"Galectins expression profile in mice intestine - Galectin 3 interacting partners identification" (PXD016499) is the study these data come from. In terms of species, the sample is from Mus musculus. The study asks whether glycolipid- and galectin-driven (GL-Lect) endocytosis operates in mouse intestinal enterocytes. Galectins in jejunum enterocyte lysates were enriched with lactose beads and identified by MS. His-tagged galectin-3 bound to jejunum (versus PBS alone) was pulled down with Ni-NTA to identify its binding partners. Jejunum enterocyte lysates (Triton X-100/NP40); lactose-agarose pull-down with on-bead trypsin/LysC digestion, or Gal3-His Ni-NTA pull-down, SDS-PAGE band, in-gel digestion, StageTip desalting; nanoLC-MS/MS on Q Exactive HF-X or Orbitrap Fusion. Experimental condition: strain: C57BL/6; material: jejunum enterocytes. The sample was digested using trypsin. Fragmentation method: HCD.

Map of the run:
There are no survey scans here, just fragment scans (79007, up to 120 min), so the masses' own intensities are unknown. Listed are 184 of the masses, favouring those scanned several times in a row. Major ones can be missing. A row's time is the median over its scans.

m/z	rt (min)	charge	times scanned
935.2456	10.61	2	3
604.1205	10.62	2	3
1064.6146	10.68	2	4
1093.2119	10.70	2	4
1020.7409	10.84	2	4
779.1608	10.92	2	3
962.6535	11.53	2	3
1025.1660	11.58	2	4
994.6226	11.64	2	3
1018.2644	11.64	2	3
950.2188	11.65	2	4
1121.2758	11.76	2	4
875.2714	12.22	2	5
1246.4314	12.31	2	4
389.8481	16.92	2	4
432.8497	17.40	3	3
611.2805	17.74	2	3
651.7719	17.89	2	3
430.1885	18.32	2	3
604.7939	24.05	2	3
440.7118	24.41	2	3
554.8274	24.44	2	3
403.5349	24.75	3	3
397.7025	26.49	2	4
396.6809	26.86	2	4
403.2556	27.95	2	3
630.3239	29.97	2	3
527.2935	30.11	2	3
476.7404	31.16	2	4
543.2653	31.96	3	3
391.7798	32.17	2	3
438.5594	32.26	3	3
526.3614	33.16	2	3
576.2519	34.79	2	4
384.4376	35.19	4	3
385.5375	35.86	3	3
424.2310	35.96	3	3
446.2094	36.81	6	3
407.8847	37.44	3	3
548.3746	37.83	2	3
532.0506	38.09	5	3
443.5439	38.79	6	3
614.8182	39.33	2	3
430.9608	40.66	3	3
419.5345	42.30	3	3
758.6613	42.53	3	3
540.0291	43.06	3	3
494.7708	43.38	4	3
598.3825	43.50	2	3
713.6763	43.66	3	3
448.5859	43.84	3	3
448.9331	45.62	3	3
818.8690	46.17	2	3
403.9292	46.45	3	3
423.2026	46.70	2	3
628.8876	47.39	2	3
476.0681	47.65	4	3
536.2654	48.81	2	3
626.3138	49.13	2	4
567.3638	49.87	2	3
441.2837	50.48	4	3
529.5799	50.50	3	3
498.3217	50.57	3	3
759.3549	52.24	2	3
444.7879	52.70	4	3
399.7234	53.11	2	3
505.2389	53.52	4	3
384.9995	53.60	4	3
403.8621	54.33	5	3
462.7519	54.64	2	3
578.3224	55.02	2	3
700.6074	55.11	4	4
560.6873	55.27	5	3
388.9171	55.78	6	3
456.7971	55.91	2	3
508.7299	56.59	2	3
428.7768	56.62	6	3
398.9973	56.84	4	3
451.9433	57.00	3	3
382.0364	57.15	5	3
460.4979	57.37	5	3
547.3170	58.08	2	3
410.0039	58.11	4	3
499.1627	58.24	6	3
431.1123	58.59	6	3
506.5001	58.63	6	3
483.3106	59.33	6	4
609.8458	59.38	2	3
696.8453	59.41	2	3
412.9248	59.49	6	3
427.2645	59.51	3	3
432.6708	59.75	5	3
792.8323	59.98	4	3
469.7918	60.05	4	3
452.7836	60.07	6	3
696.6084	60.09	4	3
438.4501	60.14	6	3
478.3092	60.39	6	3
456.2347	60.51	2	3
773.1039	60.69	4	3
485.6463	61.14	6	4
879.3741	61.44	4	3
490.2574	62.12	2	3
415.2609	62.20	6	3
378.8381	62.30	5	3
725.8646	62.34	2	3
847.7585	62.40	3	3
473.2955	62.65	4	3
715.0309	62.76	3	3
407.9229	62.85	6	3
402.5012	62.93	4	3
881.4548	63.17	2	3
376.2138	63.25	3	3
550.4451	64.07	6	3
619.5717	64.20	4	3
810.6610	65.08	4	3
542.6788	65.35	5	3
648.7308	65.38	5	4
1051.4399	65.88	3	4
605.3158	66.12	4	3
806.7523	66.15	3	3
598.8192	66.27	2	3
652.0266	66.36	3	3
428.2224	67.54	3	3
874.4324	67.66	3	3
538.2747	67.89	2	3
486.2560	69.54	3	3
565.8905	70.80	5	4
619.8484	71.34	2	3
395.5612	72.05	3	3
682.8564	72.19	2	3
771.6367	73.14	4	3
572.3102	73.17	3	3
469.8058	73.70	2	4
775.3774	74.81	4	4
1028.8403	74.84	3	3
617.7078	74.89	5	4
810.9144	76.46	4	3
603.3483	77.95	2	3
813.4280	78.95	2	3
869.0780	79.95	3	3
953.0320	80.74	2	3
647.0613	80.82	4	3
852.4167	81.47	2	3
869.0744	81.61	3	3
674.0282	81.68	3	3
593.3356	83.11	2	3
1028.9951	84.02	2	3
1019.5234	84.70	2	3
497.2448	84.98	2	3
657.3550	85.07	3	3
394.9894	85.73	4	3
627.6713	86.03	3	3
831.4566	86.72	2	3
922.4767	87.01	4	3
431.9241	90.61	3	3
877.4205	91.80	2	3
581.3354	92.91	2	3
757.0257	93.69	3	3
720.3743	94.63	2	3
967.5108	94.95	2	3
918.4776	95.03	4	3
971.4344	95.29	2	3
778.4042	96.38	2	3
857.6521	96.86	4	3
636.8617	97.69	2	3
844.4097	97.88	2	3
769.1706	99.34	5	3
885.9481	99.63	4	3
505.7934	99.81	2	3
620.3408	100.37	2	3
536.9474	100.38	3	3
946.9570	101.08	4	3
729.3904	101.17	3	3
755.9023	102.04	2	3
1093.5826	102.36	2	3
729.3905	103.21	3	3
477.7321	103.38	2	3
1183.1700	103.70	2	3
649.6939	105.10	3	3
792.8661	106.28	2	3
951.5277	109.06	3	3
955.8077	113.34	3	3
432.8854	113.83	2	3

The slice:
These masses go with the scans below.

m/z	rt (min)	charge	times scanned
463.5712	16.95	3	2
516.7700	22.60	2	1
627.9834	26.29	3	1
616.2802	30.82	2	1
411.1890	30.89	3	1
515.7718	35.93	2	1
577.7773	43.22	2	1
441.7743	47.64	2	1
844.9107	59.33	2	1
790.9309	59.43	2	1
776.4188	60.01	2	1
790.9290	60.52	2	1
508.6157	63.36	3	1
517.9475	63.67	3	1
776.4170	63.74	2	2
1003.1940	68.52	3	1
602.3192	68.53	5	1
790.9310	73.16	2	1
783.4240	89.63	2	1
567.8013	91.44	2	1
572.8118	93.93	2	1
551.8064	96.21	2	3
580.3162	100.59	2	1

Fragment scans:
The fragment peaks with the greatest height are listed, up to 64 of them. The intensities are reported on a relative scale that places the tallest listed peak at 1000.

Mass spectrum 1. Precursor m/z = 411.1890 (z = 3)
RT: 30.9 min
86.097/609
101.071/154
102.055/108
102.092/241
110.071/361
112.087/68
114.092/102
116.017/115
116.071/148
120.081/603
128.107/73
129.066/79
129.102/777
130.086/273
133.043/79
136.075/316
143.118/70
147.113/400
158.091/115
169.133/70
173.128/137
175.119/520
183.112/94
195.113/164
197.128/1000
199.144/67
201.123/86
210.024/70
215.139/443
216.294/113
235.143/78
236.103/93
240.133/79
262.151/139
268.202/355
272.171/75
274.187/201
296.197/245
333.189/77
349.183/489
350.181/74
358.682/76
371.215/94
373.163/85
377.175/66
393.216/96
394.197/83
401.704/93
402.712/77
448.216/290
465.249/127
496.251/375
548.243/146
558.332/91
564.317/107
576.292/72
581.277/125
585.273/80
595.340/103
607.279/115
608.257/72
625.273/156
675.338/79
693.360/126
Putative peptide: KGFDC(+57.02)QFSSR
Probability correct: 0.99
Identified fragments:
101.071 → Imm-Q
112.087 → Imm-R-NH3
120.081 → Imm-F
133.043 → Imm-C(cam)
158.091 → y1-NH3
175.119 → y1
262.151 → y2
333.189 → b3
349.183 → y3
448.216 → b4
496.251 → y4
607.279 → y5-NH3
608.257 → b5

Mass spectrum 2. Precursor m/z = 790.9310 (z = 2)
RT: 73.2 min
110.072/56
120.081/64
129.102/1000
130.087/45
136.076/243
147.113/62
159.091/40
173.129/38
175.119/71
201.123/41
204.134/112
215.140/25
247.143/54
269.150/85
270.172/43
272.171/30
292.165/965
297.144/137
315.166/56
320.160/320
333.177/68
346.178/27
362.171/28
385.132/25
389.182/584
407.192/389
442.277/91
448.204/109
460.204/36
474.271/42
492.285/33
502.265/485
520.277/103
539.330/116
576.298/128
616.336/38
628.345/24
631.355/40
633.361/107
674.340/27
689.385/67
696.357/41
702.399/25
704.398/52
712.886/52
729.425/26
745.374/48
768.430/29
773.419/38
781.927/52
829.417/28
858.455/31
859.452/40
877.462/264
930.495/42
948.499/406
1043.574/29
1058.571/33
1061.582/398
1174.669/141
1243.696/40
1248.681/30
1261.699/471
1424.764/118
Putative peptide: (+57.02)-VYSILASTLKDEGK
Probability correct: 0.80
Other contenders: none of these - 0.20
Identified fragments:
129.102 → a1
130.087 → y1-NH3
136.076 → Imm-Y
147.113 → y1
173.129 → int SI-CO
201.123 → int SI
204.134 → y2
215.140 → int TL
292.165 → a2
315.166 → y3-H2O
320.160 → b2
333.177 → y3
389.182 → b3-H2O
407.192 → b3
448.204 → y4
492.285 → a4
502.265 → b4-H2O
520.277 → b4
576.298 → y5
616.336 → b11-NH3^2
631.355 → y12^2
633.361 → b5
689.385 → y6
704.398 → b6
712.886 → y13^2
773.419 → b7-H2O
781.927 → parent-H2O^2
859.452 → y8-H2O
877.462 → y8
930.495 → y9-H2O
948.499 → y9
1043.574 → y10-H2O
1061.582 → y10
1174.669 → y11
1243.696 → y12-H2O
1248.681 → b11
1261.699 → y12
1424.764 → y13

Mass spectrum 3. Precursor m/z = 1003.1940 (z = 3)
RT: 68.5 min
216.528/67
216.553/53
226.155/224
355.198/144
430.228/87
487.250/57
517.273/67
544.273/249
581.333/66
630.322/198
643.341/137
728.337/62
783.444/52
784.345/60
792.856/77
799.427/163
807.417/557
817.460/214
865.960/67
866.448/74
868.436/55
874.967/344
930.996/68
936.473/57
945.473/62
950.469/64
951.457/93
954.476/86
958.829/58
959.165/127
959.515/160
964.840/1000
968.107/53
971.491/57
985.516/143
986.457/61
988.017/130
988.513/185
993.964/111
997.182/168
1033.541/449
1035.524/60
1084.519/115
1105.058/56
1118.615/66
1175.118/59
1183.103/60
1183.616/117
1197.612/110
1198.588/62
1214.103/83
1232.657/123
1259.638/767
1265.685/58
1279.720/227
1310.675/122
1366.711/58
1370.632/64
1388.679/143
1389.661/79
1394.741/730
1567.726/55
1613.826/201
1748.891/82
Putative peptide: DPVLRPGVLGNFEPKEPEPHGVVGGPGEK
Probability correct: 0.99
Identified fragments:
226.155 → int PK
355.198 → int EPK
430.228 → y4
487.250 → y5
517.273 → y11^2
544.273 → y6
581.333 → b5
630.322 → y13^2
643.341 → y7
799.427 → y9
807.417 → y16^2
817.460 → b8-NH3
865.960 → b16-H2O^2
866.448 → b16-NH3^2
874.967 → b16^2
945.473 → y18^2
988.017 → b18^2
988.513 → b18^2 iso1
997.182 → parent-H2O^3
1033.541 → y11
1105.058 → b20^2
1183.103 → b22^2
1214.103 → y24^2
1232.657 → b23^2
1259.638 → y13
1265.685 → b12
1366.711 → b27^2
1388.679 → y14
1394.741 → b13
1613.826 → y16

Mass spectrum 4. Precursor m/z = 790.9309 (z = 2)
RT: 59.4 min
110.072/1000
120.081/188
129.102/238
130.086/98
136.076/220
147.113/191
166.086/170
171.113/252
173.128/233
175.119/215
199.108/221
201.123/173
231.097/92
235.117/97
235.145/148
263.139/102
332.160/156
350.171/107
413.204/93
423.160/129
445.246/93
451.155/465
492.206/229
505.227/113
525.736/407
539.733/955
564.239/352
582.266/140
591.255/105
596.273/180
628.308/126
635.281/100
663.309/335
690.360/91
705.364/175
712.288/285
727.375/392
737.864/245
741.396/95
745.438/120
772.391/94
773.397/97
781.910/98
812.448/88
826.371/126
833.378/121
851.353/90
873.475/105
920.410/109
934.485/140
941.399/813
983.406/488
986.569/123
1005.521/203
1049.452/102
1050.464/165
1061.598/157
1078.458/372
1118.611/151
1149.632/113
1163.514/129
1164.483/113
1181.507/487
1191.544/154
Putative peptide: VYSILASTLKD(+57.02)EGK
Probability correct: 0.25
Other contenders: VYSILASTLKDE(+57.02)GK - 0.15; none of these - 0.60
Identified fragments, taking the likeliest candidate:
129.102 → y1-H2O
130.086 → y1-NH3
136.076 → Imm-Y
147.113 → y1
235.145 → a2
263.139 → b2
332.160 → b3-H2O
350.171 → b3
445.246 → b4-H2O
505.227 → y4
741.396 → y13^2
934.485 → y8
1005.521 → y9
1118.611 → y10

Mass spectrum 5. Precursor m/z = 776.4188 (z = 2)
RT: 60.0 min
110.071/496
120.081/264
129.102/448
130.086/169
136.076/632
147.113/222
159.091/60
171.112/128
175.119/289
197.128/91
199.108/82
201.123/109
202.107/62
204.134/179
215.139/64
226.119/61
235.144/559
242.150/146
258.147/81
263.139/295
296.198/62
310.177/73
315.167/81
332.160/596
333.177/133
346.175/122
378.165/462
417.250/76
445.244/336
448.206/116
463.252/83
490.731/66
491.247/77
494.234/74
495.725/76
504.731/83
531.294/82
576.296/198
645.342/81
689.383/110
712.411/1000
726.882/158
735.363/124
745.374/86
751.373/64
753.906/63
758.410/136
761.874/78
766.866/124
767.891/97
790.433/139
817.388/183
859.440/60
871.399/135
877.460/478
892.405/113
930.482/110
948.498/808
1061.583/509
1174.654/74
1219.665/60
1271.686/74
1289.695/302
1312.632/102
Putative peptide: VYS(+27.99)ILASTLKDEGK
Probability correct: 0.90
Identified fragments:
129.102 → y1-H2O
130.086 → y1-NH3
136.076 → Imm-Y
147.113 → y1
197.128 → int TL-H2O
204.134 → y2
215.139 → int TL
235.144 → a2
263.139 → b2
315.167 → y3-H2O
333.177 → y3
378.165 → b3
448.206 → y4
463.252 → a4
491.247 → b4
531.294 → y10^2
576.296 → y5
645.342 → y12^2
689.383 → y6
726.882 → y13^2
790.433 → y7
877.460 → y8
930.482 → y9-H2O
948.498 → y9
1061.583 → y10
1174.654 → y11
1219.665 → b11
1271.686 → y12-H2O
1289.695 → y12

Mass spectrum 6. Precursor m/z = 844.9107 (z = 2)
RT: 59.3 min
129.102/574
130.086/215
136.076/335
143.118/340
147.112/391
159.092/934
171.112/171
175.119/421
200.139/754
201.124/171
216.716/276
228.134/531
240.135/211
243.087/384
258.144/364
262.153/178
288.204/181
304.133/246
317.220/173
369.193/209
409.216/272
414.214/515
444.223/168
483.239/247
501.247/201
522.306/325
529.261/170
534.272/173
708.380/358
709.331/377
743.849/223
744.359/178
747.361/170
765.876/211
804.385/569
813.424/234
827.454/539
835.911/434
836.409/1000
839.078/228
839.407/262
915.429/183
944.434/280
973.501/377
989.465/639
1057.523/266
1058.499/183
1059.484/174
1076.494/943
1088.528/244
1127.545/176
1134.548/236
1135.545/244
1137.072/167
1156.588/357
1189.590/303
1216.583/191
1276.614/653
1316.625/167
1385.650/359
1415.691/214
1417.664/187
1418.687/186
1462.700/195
Putative peptide: GTLSNQDHQWLFSR
Probability correct: 0.99
Identified fragments:
159.092 → Imm-W
175.119 → y1
262.153 → y2
409.216 → y3
522.306 → y4
534.272 → int WLFS
708.380 → y5
709.331 → y11^2
765.876 → y12^2
835.911 → parent-H2O^2
836.409 → parent-NH3^2
973.501 → y7
1088.528 → y8
1216.583 → y9
1417.664 → y11

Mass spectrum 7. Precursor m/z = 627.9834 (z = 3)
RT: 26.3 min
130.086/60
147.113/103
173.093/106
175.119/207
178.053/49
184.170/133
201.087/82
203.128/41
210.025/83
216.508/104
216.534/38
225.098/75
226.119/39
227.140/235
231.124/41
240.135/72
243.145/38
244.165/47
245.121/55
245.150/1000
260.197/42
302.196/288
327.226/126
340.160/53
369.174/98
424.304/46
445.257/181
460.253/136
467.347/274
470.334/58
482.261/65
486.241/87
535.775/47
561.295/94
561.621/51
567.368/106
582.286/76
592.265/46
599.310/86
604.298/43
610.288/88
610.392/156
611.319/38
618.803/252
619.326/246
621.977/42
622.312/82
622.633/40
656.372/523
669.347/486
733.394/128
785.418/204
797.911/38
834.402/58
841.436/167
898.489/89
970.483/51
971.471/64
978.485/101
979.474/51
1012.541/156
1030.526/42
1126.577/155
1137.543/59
Putative peptide: AESEKPNRPPGFYPHR
Probability correct: 0.99
Identified fragments:
173.093 → a2
175.119 → y1
201.087 → b2
582.286 → b11^2
619.326 → int PNRPPG
621.977 → parent-H2O^3
622.312 → parent-NH3^3
669.347 → y11^2
733.394 → y12^2
797.911 → y13^2
841.436 → y14^2
970.483 → y8
1126.577 → y9
Likely co-fragmented peptide: KNNLEPVPSTR (2+, m/z 627.84): b2 243.145, y4 460.253, y6 656.372, y7 785.418, y9 1012.541

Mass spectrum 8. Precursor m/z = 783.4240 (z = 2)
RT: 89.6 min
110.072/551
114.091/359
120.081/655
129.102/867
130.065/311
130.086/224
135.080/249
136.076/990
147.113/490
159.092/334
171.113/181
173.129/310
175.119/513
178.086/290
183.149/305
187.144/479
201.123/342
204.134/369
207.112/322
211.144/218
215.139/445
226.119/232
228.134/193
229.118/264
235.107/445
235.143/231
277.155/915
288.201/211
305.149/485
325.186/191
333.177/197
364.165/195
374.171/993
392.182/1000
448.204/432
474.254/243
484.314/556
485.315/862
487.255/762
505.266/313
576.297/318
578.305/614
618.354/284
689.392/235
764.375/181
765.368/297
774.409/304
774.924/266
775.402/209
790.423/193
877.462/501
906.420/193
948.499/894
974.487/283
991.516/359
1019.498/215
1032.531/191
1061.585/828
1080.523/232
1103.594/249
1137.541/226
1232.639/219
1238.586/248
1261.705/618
Against scan 5, the neutral mass is about 14.01 Da heavier. Shared peaks include scan 5's y1, y2, y3, y4, y5, y7, y9 and y10. Moved by the same mass: scan 5's b3 to 392.182, b4 to 505.266.
Putative peptide: (+42.01)-VYSILASTLKDEGK
Probability correct: 0.85
Other contenders: none of these - 0.15
Identified fragments:
114.091 → a1
129.102 → y1-H2O
130.086 → y1-NH3
136.076 → Imm-Y
147.113 → y1
173.129 → int SI-CO
187.144 → int TL-CO
201.123 → int SI
204.134 → y2
215.139 → int TL
277.155 → a2
305.149 → b2
333.177 → y3
374.171 → b3-H2O
392.182 → b3
448.204 → y4
487.255 → b4-H2O
505.266 → b4
576.297 → y5
618.354 → b5
689.392 → b6
790.423 → y7
877.462 → b8
948.499 → y9
1061.585 → y10
1261.705 → y12

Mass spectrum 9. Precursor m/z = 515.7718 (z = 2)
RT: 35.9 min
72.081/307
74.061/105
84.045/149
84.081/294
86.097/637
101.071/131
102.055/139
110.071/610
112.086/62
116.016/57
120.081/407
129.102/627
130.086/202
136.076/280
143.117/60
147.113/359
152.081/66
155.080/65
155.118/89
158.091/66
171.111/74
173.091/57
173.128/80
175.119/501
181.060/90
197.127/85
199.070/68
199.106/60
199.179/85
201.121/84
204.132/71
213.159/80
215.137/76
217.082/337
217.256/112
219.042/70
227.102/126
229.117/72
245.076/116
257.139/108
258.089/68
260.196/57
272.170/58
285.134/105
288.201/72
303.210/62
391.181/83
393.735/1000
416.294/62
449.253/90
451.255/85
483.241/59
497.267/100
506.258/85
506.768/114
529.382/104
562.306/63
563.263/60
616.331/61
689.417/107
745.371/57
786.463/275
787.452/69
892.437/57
Putative peptide: DEPC(+57.02)LLKR
Probability correct: 0.99
Identified fragments:
84.045 → Imm-E-H2O
84.081 → Imm-K-NH3
86.097 → Imm-L/I
102.055 → Imm-E
112.086 → Imm-R-NH3
158.091 → y1-NH3
175.119 → y1
217.082 → a2
245.076 → b2
303.210 → y2
393.735 → y6^2
416.294 → y3
449.253 → y7-H2O^2
506.768 → parent-H2O^2
529.382 → y4
689.417 → y5
786.463 → y6

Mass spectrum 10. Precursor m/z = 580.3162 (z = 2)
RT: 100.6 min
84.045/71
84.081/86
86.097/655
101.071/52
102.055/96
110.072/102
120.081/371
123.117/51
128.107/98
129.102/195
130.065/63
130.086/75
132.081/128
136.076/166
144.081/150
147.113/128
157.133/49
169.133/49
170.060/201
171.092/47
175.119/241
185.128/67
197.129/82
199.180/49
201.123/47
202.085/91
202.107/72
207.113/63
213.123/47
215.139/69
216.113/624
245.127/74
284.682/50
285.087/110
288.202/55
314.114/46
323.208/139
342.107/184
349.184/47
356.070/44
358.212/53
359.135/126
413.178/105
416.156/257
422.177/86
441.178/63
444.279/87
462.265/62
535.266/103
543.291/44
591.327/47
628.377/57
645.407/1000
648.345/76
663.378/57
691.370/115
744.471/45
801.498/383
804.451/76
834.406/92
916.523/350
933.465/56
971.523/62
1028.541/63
Putative peptide: (+57.02)-WDGVPFILR
Probability correct: 0.80
Other contenders: WD(+57.02)GVPFILR - 0.05; none of these - 0.15
Identified fragments, taking the likeliest candidate:
86.097 → Imm-L/I
120.081 → Imm-F
169.133 → int VP-CO
175.119 → y1
197.129 → int VP
216.113 → a1
245.127 → int PF
288.202 → y2
323.208 → y5^2
358.212 → int PFI
359.135 → b2
416.156 → b3
628.377 → y5-NH3
645.407 → y5
744.471 → y6
801.498 → y7
916.523 → y8

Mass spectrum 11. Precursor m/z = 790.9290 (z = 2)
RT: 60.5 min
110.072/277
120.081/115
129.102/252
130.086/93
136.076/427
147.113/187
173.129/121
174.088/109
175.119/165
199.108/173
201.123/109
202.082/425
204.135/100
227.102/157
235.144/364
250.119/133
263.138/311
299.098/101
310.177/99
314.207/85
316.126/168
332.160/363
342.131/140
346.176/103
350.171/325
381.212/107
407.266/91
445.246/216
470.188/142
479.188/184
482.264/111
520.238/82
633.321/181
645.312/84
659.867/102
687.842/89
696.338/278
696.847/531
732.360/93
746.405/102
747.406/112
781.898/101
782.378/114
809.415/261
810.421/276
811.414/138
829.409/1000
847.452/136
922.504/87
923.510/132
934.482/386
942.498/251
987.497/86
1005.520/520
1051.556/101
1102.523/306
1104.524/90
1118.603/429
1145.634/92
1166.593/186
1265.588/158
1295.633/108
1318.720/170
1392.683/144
Putative peptide: VYSILASTLKD(+57.02)EGK
Probability correct: 0.40
Other contenders: VYSILASTLKDE(+57.02)GK - 0.25; VYSILASTLK(+57.02)DEGK - 0.10; none of these - 0.25
Identified fragments, taking the likeliest candidate:
129.102 → y1-H2O
130.086 → y1-NH3
136.076 → Imm-Y
147.113 → y1
204.135 → y2
235.144 → a2
263.138 → b2
314.207 → int SIL
332.160 → b3-H2O
350.171 → b3
445.246 → b4-H2O
633.321 → y5
659.867 → y12^2
746.405 → y6
847.452 → y7
934.482 → y8
1005.520 → y9
1118.603 → y10
1318.720 → y12

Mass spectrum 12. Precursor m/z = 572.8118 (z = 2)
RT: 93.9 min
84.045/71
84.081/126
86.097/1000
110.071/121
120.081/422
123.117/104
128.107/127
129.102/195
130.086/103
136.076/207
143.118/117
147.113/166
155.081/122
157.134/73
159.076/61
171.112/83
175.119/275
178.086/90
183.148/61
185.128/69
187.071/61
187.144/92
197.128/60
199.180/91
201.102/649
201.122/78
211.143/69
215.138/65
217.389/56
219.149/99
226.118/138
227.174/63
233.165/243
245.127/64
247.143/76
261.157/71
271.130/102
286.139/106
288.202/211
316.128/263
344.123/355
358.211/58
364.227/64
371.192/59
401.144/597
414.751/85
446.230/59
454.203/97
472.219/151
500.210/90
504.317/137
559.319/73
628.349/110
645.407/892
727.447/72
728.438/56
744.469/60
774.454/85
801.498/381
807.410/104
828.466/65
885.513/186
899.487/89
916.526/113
Putative peptide: (+42.01)-WDGVPFILR
Probability correct: 0.90
Identified fragments:
86.097 → Imm-L/I
120.081 → Imm-F
175.119 → y1
197.128 → int VP
199.180 → int IL-CO
201.102 → a1
227.174 → int IL
233.165 → int FI-CO
245.127 → int PF
261.157 → int FI
288.202 → y2
316.128 → a2
344.123 → b2
358.211 → int PFI
364.227 → y6-NH3^2
401.144 → b3
472.219 → a4
500.210 → b4
645.407 → y5
727.447 → y6-NH3
744.469 → y6
801.498 → y7
899.487 → y8-NH3
916.526 → y8

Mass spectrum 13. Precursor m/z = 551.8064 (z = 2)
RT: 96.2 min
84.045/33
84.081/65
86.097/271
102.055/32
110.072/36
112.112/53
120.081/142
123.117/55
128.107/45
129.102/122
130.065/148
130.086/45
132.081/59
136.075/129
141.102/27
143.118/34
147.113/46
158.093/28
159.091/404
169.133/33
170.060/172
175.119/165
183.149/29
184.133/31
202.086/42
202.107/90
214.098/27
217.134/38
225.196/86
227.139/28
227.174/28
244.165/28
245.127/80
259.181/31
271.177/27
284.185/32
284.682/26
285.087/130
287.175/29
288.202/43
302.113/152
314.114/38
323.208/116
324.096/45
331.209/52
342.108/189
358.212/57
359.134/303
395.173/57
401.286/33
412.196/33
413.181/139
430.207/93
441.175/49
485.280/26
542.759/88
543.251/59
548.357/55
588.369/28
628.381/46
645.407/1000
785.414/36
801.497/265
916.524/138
Against scan 12, the neutral mass is about 42.01 Da lighter. The peaks in common include that scan's y1, y2, y5, y7 and y8. Moved by the same mass: that scan's b2 to 302.113, b3 to 359.134.
Putative peptide: WDGVPFILR
Probability correct: 0.99
Identified fragments:
86.097 → Imm-L/I
120.081 → Imm-F
158.093 → y1-NH3
159.091 → Imm-W
175.119 → y1
217.134 → int PF-CO
227.174 → int IL
245.127 → int PF
271.177 → y2-NH3
288.202 → y2
302.113 → b2
323.208 → y5^2
358.212 → int PFI
359.134 → b3
401.286 → y3
548.357 → y4
628.381 → y5-NH3
645.407 → y5
801.497 → y7
916.524 → y8

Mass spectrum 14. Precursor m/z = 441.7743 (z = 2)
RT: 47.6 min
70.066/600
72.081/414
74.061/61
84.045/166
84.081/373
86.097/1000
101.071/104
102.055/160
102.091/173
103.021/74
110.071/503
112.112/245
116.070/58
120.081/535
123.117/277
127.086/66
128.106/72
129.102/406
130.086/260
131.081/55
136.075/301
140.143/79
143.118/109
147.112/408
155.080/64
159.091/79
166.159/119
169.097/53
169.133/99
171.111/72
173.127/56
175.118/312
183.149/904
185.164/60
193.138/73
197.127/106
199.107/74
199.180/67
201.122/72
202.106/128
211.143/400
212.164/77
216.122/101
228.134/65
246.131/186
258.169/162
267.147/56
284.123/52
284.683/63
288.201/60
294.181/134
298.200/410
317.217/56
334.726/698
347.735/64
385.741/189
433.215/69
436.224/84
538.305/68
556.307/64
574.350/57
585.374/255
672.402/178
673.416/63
Putative peptide: no peptide assigned

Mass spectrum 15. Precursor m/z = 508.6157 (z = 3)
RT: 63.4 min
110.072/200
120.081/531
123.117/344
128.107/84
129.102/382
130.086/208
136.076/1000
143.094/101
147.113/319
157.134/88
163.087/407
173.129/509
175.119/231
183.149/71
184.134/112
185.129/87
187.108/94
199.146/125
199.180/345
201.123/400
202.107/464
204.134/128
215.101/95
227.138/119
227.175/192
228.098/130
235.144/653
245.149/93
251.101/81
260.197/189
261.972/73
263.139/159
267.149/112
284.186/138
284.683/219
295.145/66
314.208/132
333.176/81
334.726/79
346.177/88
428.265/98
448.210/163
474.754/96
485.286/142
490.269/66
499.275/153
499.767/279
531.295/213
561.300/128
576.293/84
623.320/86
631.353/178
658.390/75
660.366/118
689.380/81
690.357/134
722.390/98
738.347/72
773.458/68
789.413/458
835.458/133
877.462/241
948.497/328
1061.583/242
Against scan 5, the neutral mass is about 28.00 Da lighter. Shared peaks include that scan's y2, y3, y5, y6, y8, y9, y10 and y10^2. Shifted by that mass, divided by the ion's charge: scan 5's y12^2 to 631.353.
Putative peptide: VYSILASTLKDEGK
Probability correct: 0.99
Identified fragments:
129.102 → y1-H2O
130.086 → y1-NH3
136.076 → Imm-Y
147.113 → y1
187.108 → y2-NH3
204.134 → y2
235.144 → a2
263.139 → b2
314.208 → int SIL
333.176 → y3
474.754 → y9^2
531.295 → y10^2
576.293 → y5
631.353 → y12^2
689.380 → y6
835.458 → b8
877.462 → y8
948.497 → y9
1061.583 → y10

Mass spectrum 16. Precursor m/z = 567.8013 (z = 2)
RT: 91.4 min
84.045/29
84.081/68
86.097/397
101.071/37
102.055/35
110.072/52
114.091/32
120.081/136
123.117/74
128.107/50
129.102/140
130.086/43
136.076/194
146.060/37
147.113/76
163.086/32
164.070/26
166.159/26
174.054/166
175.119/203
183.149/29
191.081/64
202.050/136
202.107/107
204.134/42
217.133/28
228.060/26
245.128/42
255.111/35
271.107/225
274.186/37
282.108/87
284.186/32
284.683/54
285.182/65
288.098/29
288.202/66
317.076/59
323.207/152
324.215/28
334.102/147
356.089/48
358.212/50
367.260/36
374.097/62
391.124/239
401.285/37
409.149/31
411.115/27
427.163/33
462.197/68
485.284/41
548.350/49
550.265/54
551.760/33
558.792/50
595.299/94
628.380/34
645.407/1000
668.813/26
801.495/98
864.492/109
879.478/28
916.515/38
Relative to scan 13, the neutral mass is about 31.99 Da heavier. Recurring here: that scan's y1, y2, y3, y4, y5, y5^2, y7 and y8. Moved by the same mass: that scan's b2 to 334.102, b3 to 391.124.
Putative peptide: W(+31.99)DGVPFILR
Probability correct: 0.90
Identified fragments:
86.097 → Imm-L/I
120.081 → Imm-F
175.119 → y1
191.081 → a1
217.133 → int PF-CO
245.128 → int PF
288.202 → y2
323.207 → y5^2
334.102 → b2
358.212 → int PFI
391.124 → b3
401.285 → y3
548.350 → y4
558.792 → parent-H2O^2
628.380 → y5-NH3
645.407 → y5
801.495 → y7
916.515 → y8

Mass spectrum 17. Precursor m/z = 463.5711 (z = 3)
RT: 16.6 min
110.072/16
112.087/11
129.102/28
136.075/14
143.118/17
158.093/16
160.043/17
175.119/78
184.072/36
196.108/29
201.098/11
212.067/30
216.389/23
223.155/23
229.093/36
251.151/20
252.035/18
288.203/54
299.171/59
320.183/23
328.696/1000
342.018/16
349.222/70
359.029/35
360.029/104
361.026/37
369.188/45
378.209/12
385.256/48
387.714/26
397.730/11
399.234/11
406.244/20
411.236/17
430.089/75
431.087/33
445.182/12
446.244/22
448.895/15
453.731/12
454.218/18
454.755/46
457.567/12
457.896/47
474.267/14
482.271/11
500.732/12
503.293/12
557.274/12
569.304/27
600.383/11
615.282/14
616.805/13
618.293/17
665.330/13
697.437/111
Putative peptide: RGTNADRDNLTR
Probability correct: 0.90
Identified fragments:
112.087 → Imm-R-NH3
158.093 → b3^2
175.119 → y1
387.714 → y6^2
457.567 → parent-H2O^3
457.896 → parent-NH3^3
500.732 → b9^2
503.293 → y4
557.274 → b10^2
615.282 → b6
616.805 → y11^2

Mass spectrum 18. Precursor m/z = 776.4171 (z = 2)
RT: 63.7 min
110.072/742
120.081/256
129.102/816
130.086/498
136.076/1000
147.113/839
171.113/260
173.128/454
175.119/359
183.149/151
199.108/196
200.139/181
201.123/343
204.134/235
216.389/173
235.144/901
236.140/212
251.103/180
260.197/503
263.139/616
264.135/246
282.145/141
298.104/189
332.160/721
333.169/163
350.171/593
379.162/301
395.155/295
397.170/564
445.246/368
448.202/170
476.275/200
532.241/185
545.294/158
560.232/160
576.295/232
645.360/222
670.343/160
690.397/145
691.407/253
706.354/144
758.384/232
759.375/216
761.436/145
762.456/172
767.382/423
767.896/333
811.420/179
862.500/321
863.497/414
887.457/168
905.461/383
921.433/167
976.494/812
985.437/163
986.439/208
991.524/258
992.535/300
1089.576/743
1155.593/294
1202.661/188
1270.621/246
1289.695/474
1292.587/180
Same precursor as scan 5, but 4 min later. A modification may sit on another residue here, which would move the fragments between the two sites. Recurring here: scan 5's b2, y1, y2, y4, y5 and y12.
Putative peptide: VYSILAS(+27.99)TLKDEGK
Probability correct: 0.75
Other contenders: VYSILAST(+27.99)LKDEGK - 0.10
Identified fragments, taking the likeliest candidate:
129.102 → y1-H2O
130.086 → y1-NH3
136.076 → Imm-Y
147.113 → y1
173.128 → int SI-CO
201.123 → int SI
204.134 → y2
235.144 → a2
251.103 → int YS
263.139 → b2
332.160 → b3-H2O
350.171 → b3
445.246 → b4-H2O
448.202 → y4
545.294 → y10^2
576.295 → y5
767.896 → parent-NH3^2
905.461 → y8
976.494 → y9
1089.576 → y10
1202.661 → y11
1289.695 → y12

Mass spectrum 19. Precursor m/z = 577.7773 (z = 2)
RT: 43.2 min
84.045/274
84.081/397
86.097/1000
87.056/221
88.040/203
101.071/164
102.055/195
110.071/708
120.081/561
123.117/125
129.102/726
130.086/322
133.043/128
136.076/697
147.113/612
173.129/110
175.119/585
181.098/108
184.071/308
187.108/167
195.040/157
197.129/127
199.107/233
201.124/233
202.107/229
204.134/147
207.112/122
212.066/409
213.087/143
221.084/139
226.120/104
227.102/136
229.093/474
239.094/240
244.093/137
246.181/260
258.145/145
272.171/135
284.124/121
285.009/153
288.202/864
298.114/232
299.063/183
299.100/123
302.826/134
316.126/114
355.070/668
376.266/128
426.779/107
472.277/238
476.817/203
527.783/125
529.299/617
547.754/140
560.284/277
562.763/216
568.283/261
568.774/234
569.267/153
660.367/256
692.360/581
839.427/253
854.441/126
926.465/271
Putative peptide: NNSFYGPEVK
Probability correct: 0.99
Identified fragments:
84.045 → Imm-E-H2O
84.081 → Imm-K-NH3
87.056 → a1
102.055 → Imm-E
120.081 → Imm-F
129.102 → y1-H2O
130.086 → y1-NH3
136.076 → Imm-Y
147.113 → y1
212.066 → b2-NH3
229.093 → b2
246.181 → y2
284.124 → int GPE
298.114 → b3-H2O
299.100 → b3-NH3
316.126 → b3
472.277 → y4
529.299 → y5
568.774 → parent-H2O^2
569.267 → parent-NH3^2
692.360 → y6
839.427 → y7
926.465 → y8

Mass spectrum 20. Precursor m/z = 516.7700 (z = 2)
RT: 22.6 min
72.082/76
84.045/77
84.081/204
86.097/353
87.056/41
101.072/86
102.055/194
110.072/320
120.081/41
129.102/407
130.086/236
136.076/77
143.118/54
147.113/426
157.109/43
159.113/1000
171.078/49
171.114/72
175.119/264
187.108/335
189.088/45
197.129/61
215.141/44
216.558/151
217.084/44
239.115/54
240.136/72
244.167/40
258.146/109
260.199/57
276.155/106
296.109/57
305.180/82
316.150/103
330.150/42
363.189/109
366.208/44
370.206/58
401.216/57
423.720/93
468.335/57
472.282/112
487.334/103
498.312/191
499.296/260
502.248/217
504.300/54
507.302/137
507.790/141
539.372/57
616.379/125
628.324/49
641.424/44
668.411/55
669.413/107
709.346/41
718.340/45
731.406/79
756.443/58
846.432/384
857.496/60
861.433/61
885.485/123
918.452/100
Putative peptide: SVDDEALRK
Probability correct: 0.99
Identified fragments:
72.082 → Imm-V
84.045 → Imm-E-H2O
84.081 → Imm-K-NH3
86.097 → Imm-L/I
102.055 → Imm-E
129.102 → y1-H2O
130.086 → y1-NH3
147.113 → y1
159.113 → a2
187.108 → b2
366.208 → y6^2
423.720 → y7^2
487.334 → y4
616.379 → y5
731.406 → y6
846.432 → y7

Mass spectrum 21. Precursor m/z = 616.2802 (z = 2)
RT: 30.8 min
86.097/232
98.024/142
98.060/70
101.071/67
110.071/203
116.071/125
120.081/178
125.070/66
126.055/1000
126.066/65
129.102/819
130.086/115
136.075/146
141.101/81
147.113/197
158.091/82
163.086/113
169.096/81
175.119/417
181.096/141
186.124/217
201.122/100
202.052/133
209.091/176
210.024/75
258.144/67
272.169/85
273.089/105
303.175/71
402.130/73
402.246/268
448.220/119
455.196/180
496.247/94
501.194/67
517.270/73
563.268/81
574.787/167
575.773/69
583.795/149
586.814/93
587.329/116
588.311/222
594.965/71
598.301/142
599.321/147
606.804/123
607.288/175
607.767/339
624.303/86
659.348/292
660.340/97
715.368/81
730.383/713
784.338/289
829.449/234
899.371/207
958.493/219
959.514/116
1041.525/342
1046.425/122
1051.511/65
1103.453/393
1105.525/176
The same neutral mass as scan 1, in a different charge state and at about the same time. Shared peaks include that scan's b4, y1 and y4.
Putative peptide: KGFDC(+57.02)QFSSR
Probability correct: 0.99
Identified fragments:
101.071 → Imm-Q
120.081 → Imm-F
158.091 → y1-NH3
169.096 → b2-NH3
175.119 → y1
186.124 → b2
448.220 → b4
496.247 → y4
607.288 → y5-NH3
607.767 → parent-NH3^2
624.303 → y5
784.338 → y6
899.371 → y7
1046.425 → y8
1103.453 → y9

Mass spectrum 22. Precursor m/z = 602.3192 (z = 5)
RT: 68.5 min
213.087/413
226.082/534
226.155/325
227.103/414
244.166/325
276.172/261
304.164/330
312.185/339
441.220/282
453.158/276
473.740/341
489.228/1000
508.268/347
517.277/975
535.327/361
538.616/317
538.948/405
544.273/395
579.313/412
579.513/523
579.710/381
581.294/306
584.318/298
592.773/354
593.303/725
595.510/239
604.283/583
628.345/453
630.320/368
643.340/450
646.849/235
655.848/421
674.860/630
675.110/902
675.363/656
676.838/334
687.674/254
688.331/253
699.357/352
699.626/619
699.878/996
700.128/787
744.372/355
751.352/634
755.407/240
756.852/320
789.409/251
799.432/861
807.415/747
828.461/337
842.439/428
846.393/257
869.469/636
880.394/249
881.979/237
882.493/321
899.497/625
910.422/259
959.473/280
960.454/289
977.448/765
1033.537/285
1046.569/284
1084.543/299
Same neutral mass as scan 3, in a different charge state and at about the same time. Shared peaks include scan 3's y6, y7, y9, y11, y11^2, y13^2 and y16^2.
Putative peptide: DPVLRPGVLGNFEPKEPEPHGVVGGPGEK
Probability correct: 0.90
Identified fragments:
213.087 → b2
508.268 → y11-H2O^2
517.277 → y11^2
538.616 → y16^3
538.948 → y16^3 iso1
544.273 → y6
579.313 → y28^5
579.513 → y28^5 iso1
579.710 → y28^5 iso2
630.320 → y13^2
643.340 → y7
687.674 → y20^3
799.432 → y9
807.415 → y16^2
1033.537 → y11

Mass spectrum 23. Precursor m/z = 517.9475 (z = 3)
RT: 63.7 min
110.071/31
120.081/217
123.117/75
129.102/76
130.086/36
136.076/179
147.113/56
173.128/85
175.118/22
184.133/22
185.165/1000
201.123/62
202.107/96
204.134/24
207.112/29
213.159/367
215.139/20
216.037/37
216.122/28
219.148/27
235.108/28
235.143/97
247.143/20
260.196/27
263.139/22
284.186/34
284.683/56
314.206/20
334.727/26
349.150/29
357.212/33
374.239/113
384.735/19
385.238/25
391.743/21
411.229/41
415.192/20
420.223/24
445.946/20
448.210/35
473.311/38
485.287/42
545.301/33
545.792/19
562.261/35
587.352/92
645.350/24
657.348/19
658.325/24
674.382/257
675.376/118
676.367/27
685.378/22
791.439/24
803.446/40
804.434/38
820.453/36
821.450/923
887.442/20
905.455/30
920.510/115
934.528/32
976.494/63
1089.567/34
Putative peptide: VYSILAS(+27.99)TLKDEGK
Probability correct: 0.35
Other contenders: VYSILAST(+27.99)LKDEGK - 0.05; none of these - 0.60
Identified fragments, taking the likeliest candidate:
129.102 → y1-H2O
130.086 → y1-NH3
136.076 → Imm-Y
147.113 → y1
204.134 → y2
235.143 → a2
263.139 → b2
645.350 → y12^2
887.442 → y8-H2O
905.455 → y8
976.494 → y9

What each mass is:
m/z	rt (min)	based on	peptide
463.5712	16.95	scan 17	RGTNADRDNLTR
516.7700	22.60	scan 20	SVDDEALRK
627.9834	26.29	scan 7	AESEKPNRPPGFYPHR
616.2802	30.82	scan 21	KGFDC(+57.02)QFSSR
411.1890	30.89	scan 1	KGFDC(+57.02)QFSSR
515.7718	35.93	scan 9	DEPC(+57.02)LLKR
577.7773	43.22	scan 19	NNSFYGPEVK
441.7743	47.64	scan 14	unassigned
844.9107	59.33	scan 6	GTLSNQDHQWLFSR
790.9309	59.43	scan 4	VYSILASTLKD(+57.02)EGK (only a guess)
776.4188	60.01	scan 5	VYS(+27.99)ILASTLKDEGK
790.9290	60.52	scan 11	VYSILASTLKD(+57.02)EGK (only a guess)
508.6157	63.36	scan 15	VYSILASTLKDEGK
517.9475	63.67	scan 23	VYSILAS(+27.99)TLKDEGK (only a guess)
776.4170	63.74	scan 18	VYSILAS(+27.99)TLKDEGK (site uncertain)
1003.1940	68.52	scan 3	DPVLRPGVLGNFEPKEPEPHGVVGGPGEK
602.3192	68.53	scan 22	DPVLRPGVLGNFEPKEPEPHGVVGGPGEK
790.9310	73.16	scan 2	(+57.02)-VYSILASTLKDEGK (uncertain)
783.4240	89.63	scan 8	(+42.01)-VYSILASTLKDEGK
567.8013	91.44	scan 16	W(+31.99)DGVPFILR
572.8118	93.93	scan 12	(+42.01)-WDGVPFILR
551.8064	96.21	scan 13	WDGVPFILR
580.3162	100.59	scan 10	(+57.02)-WDGVPFILR (site uncertain)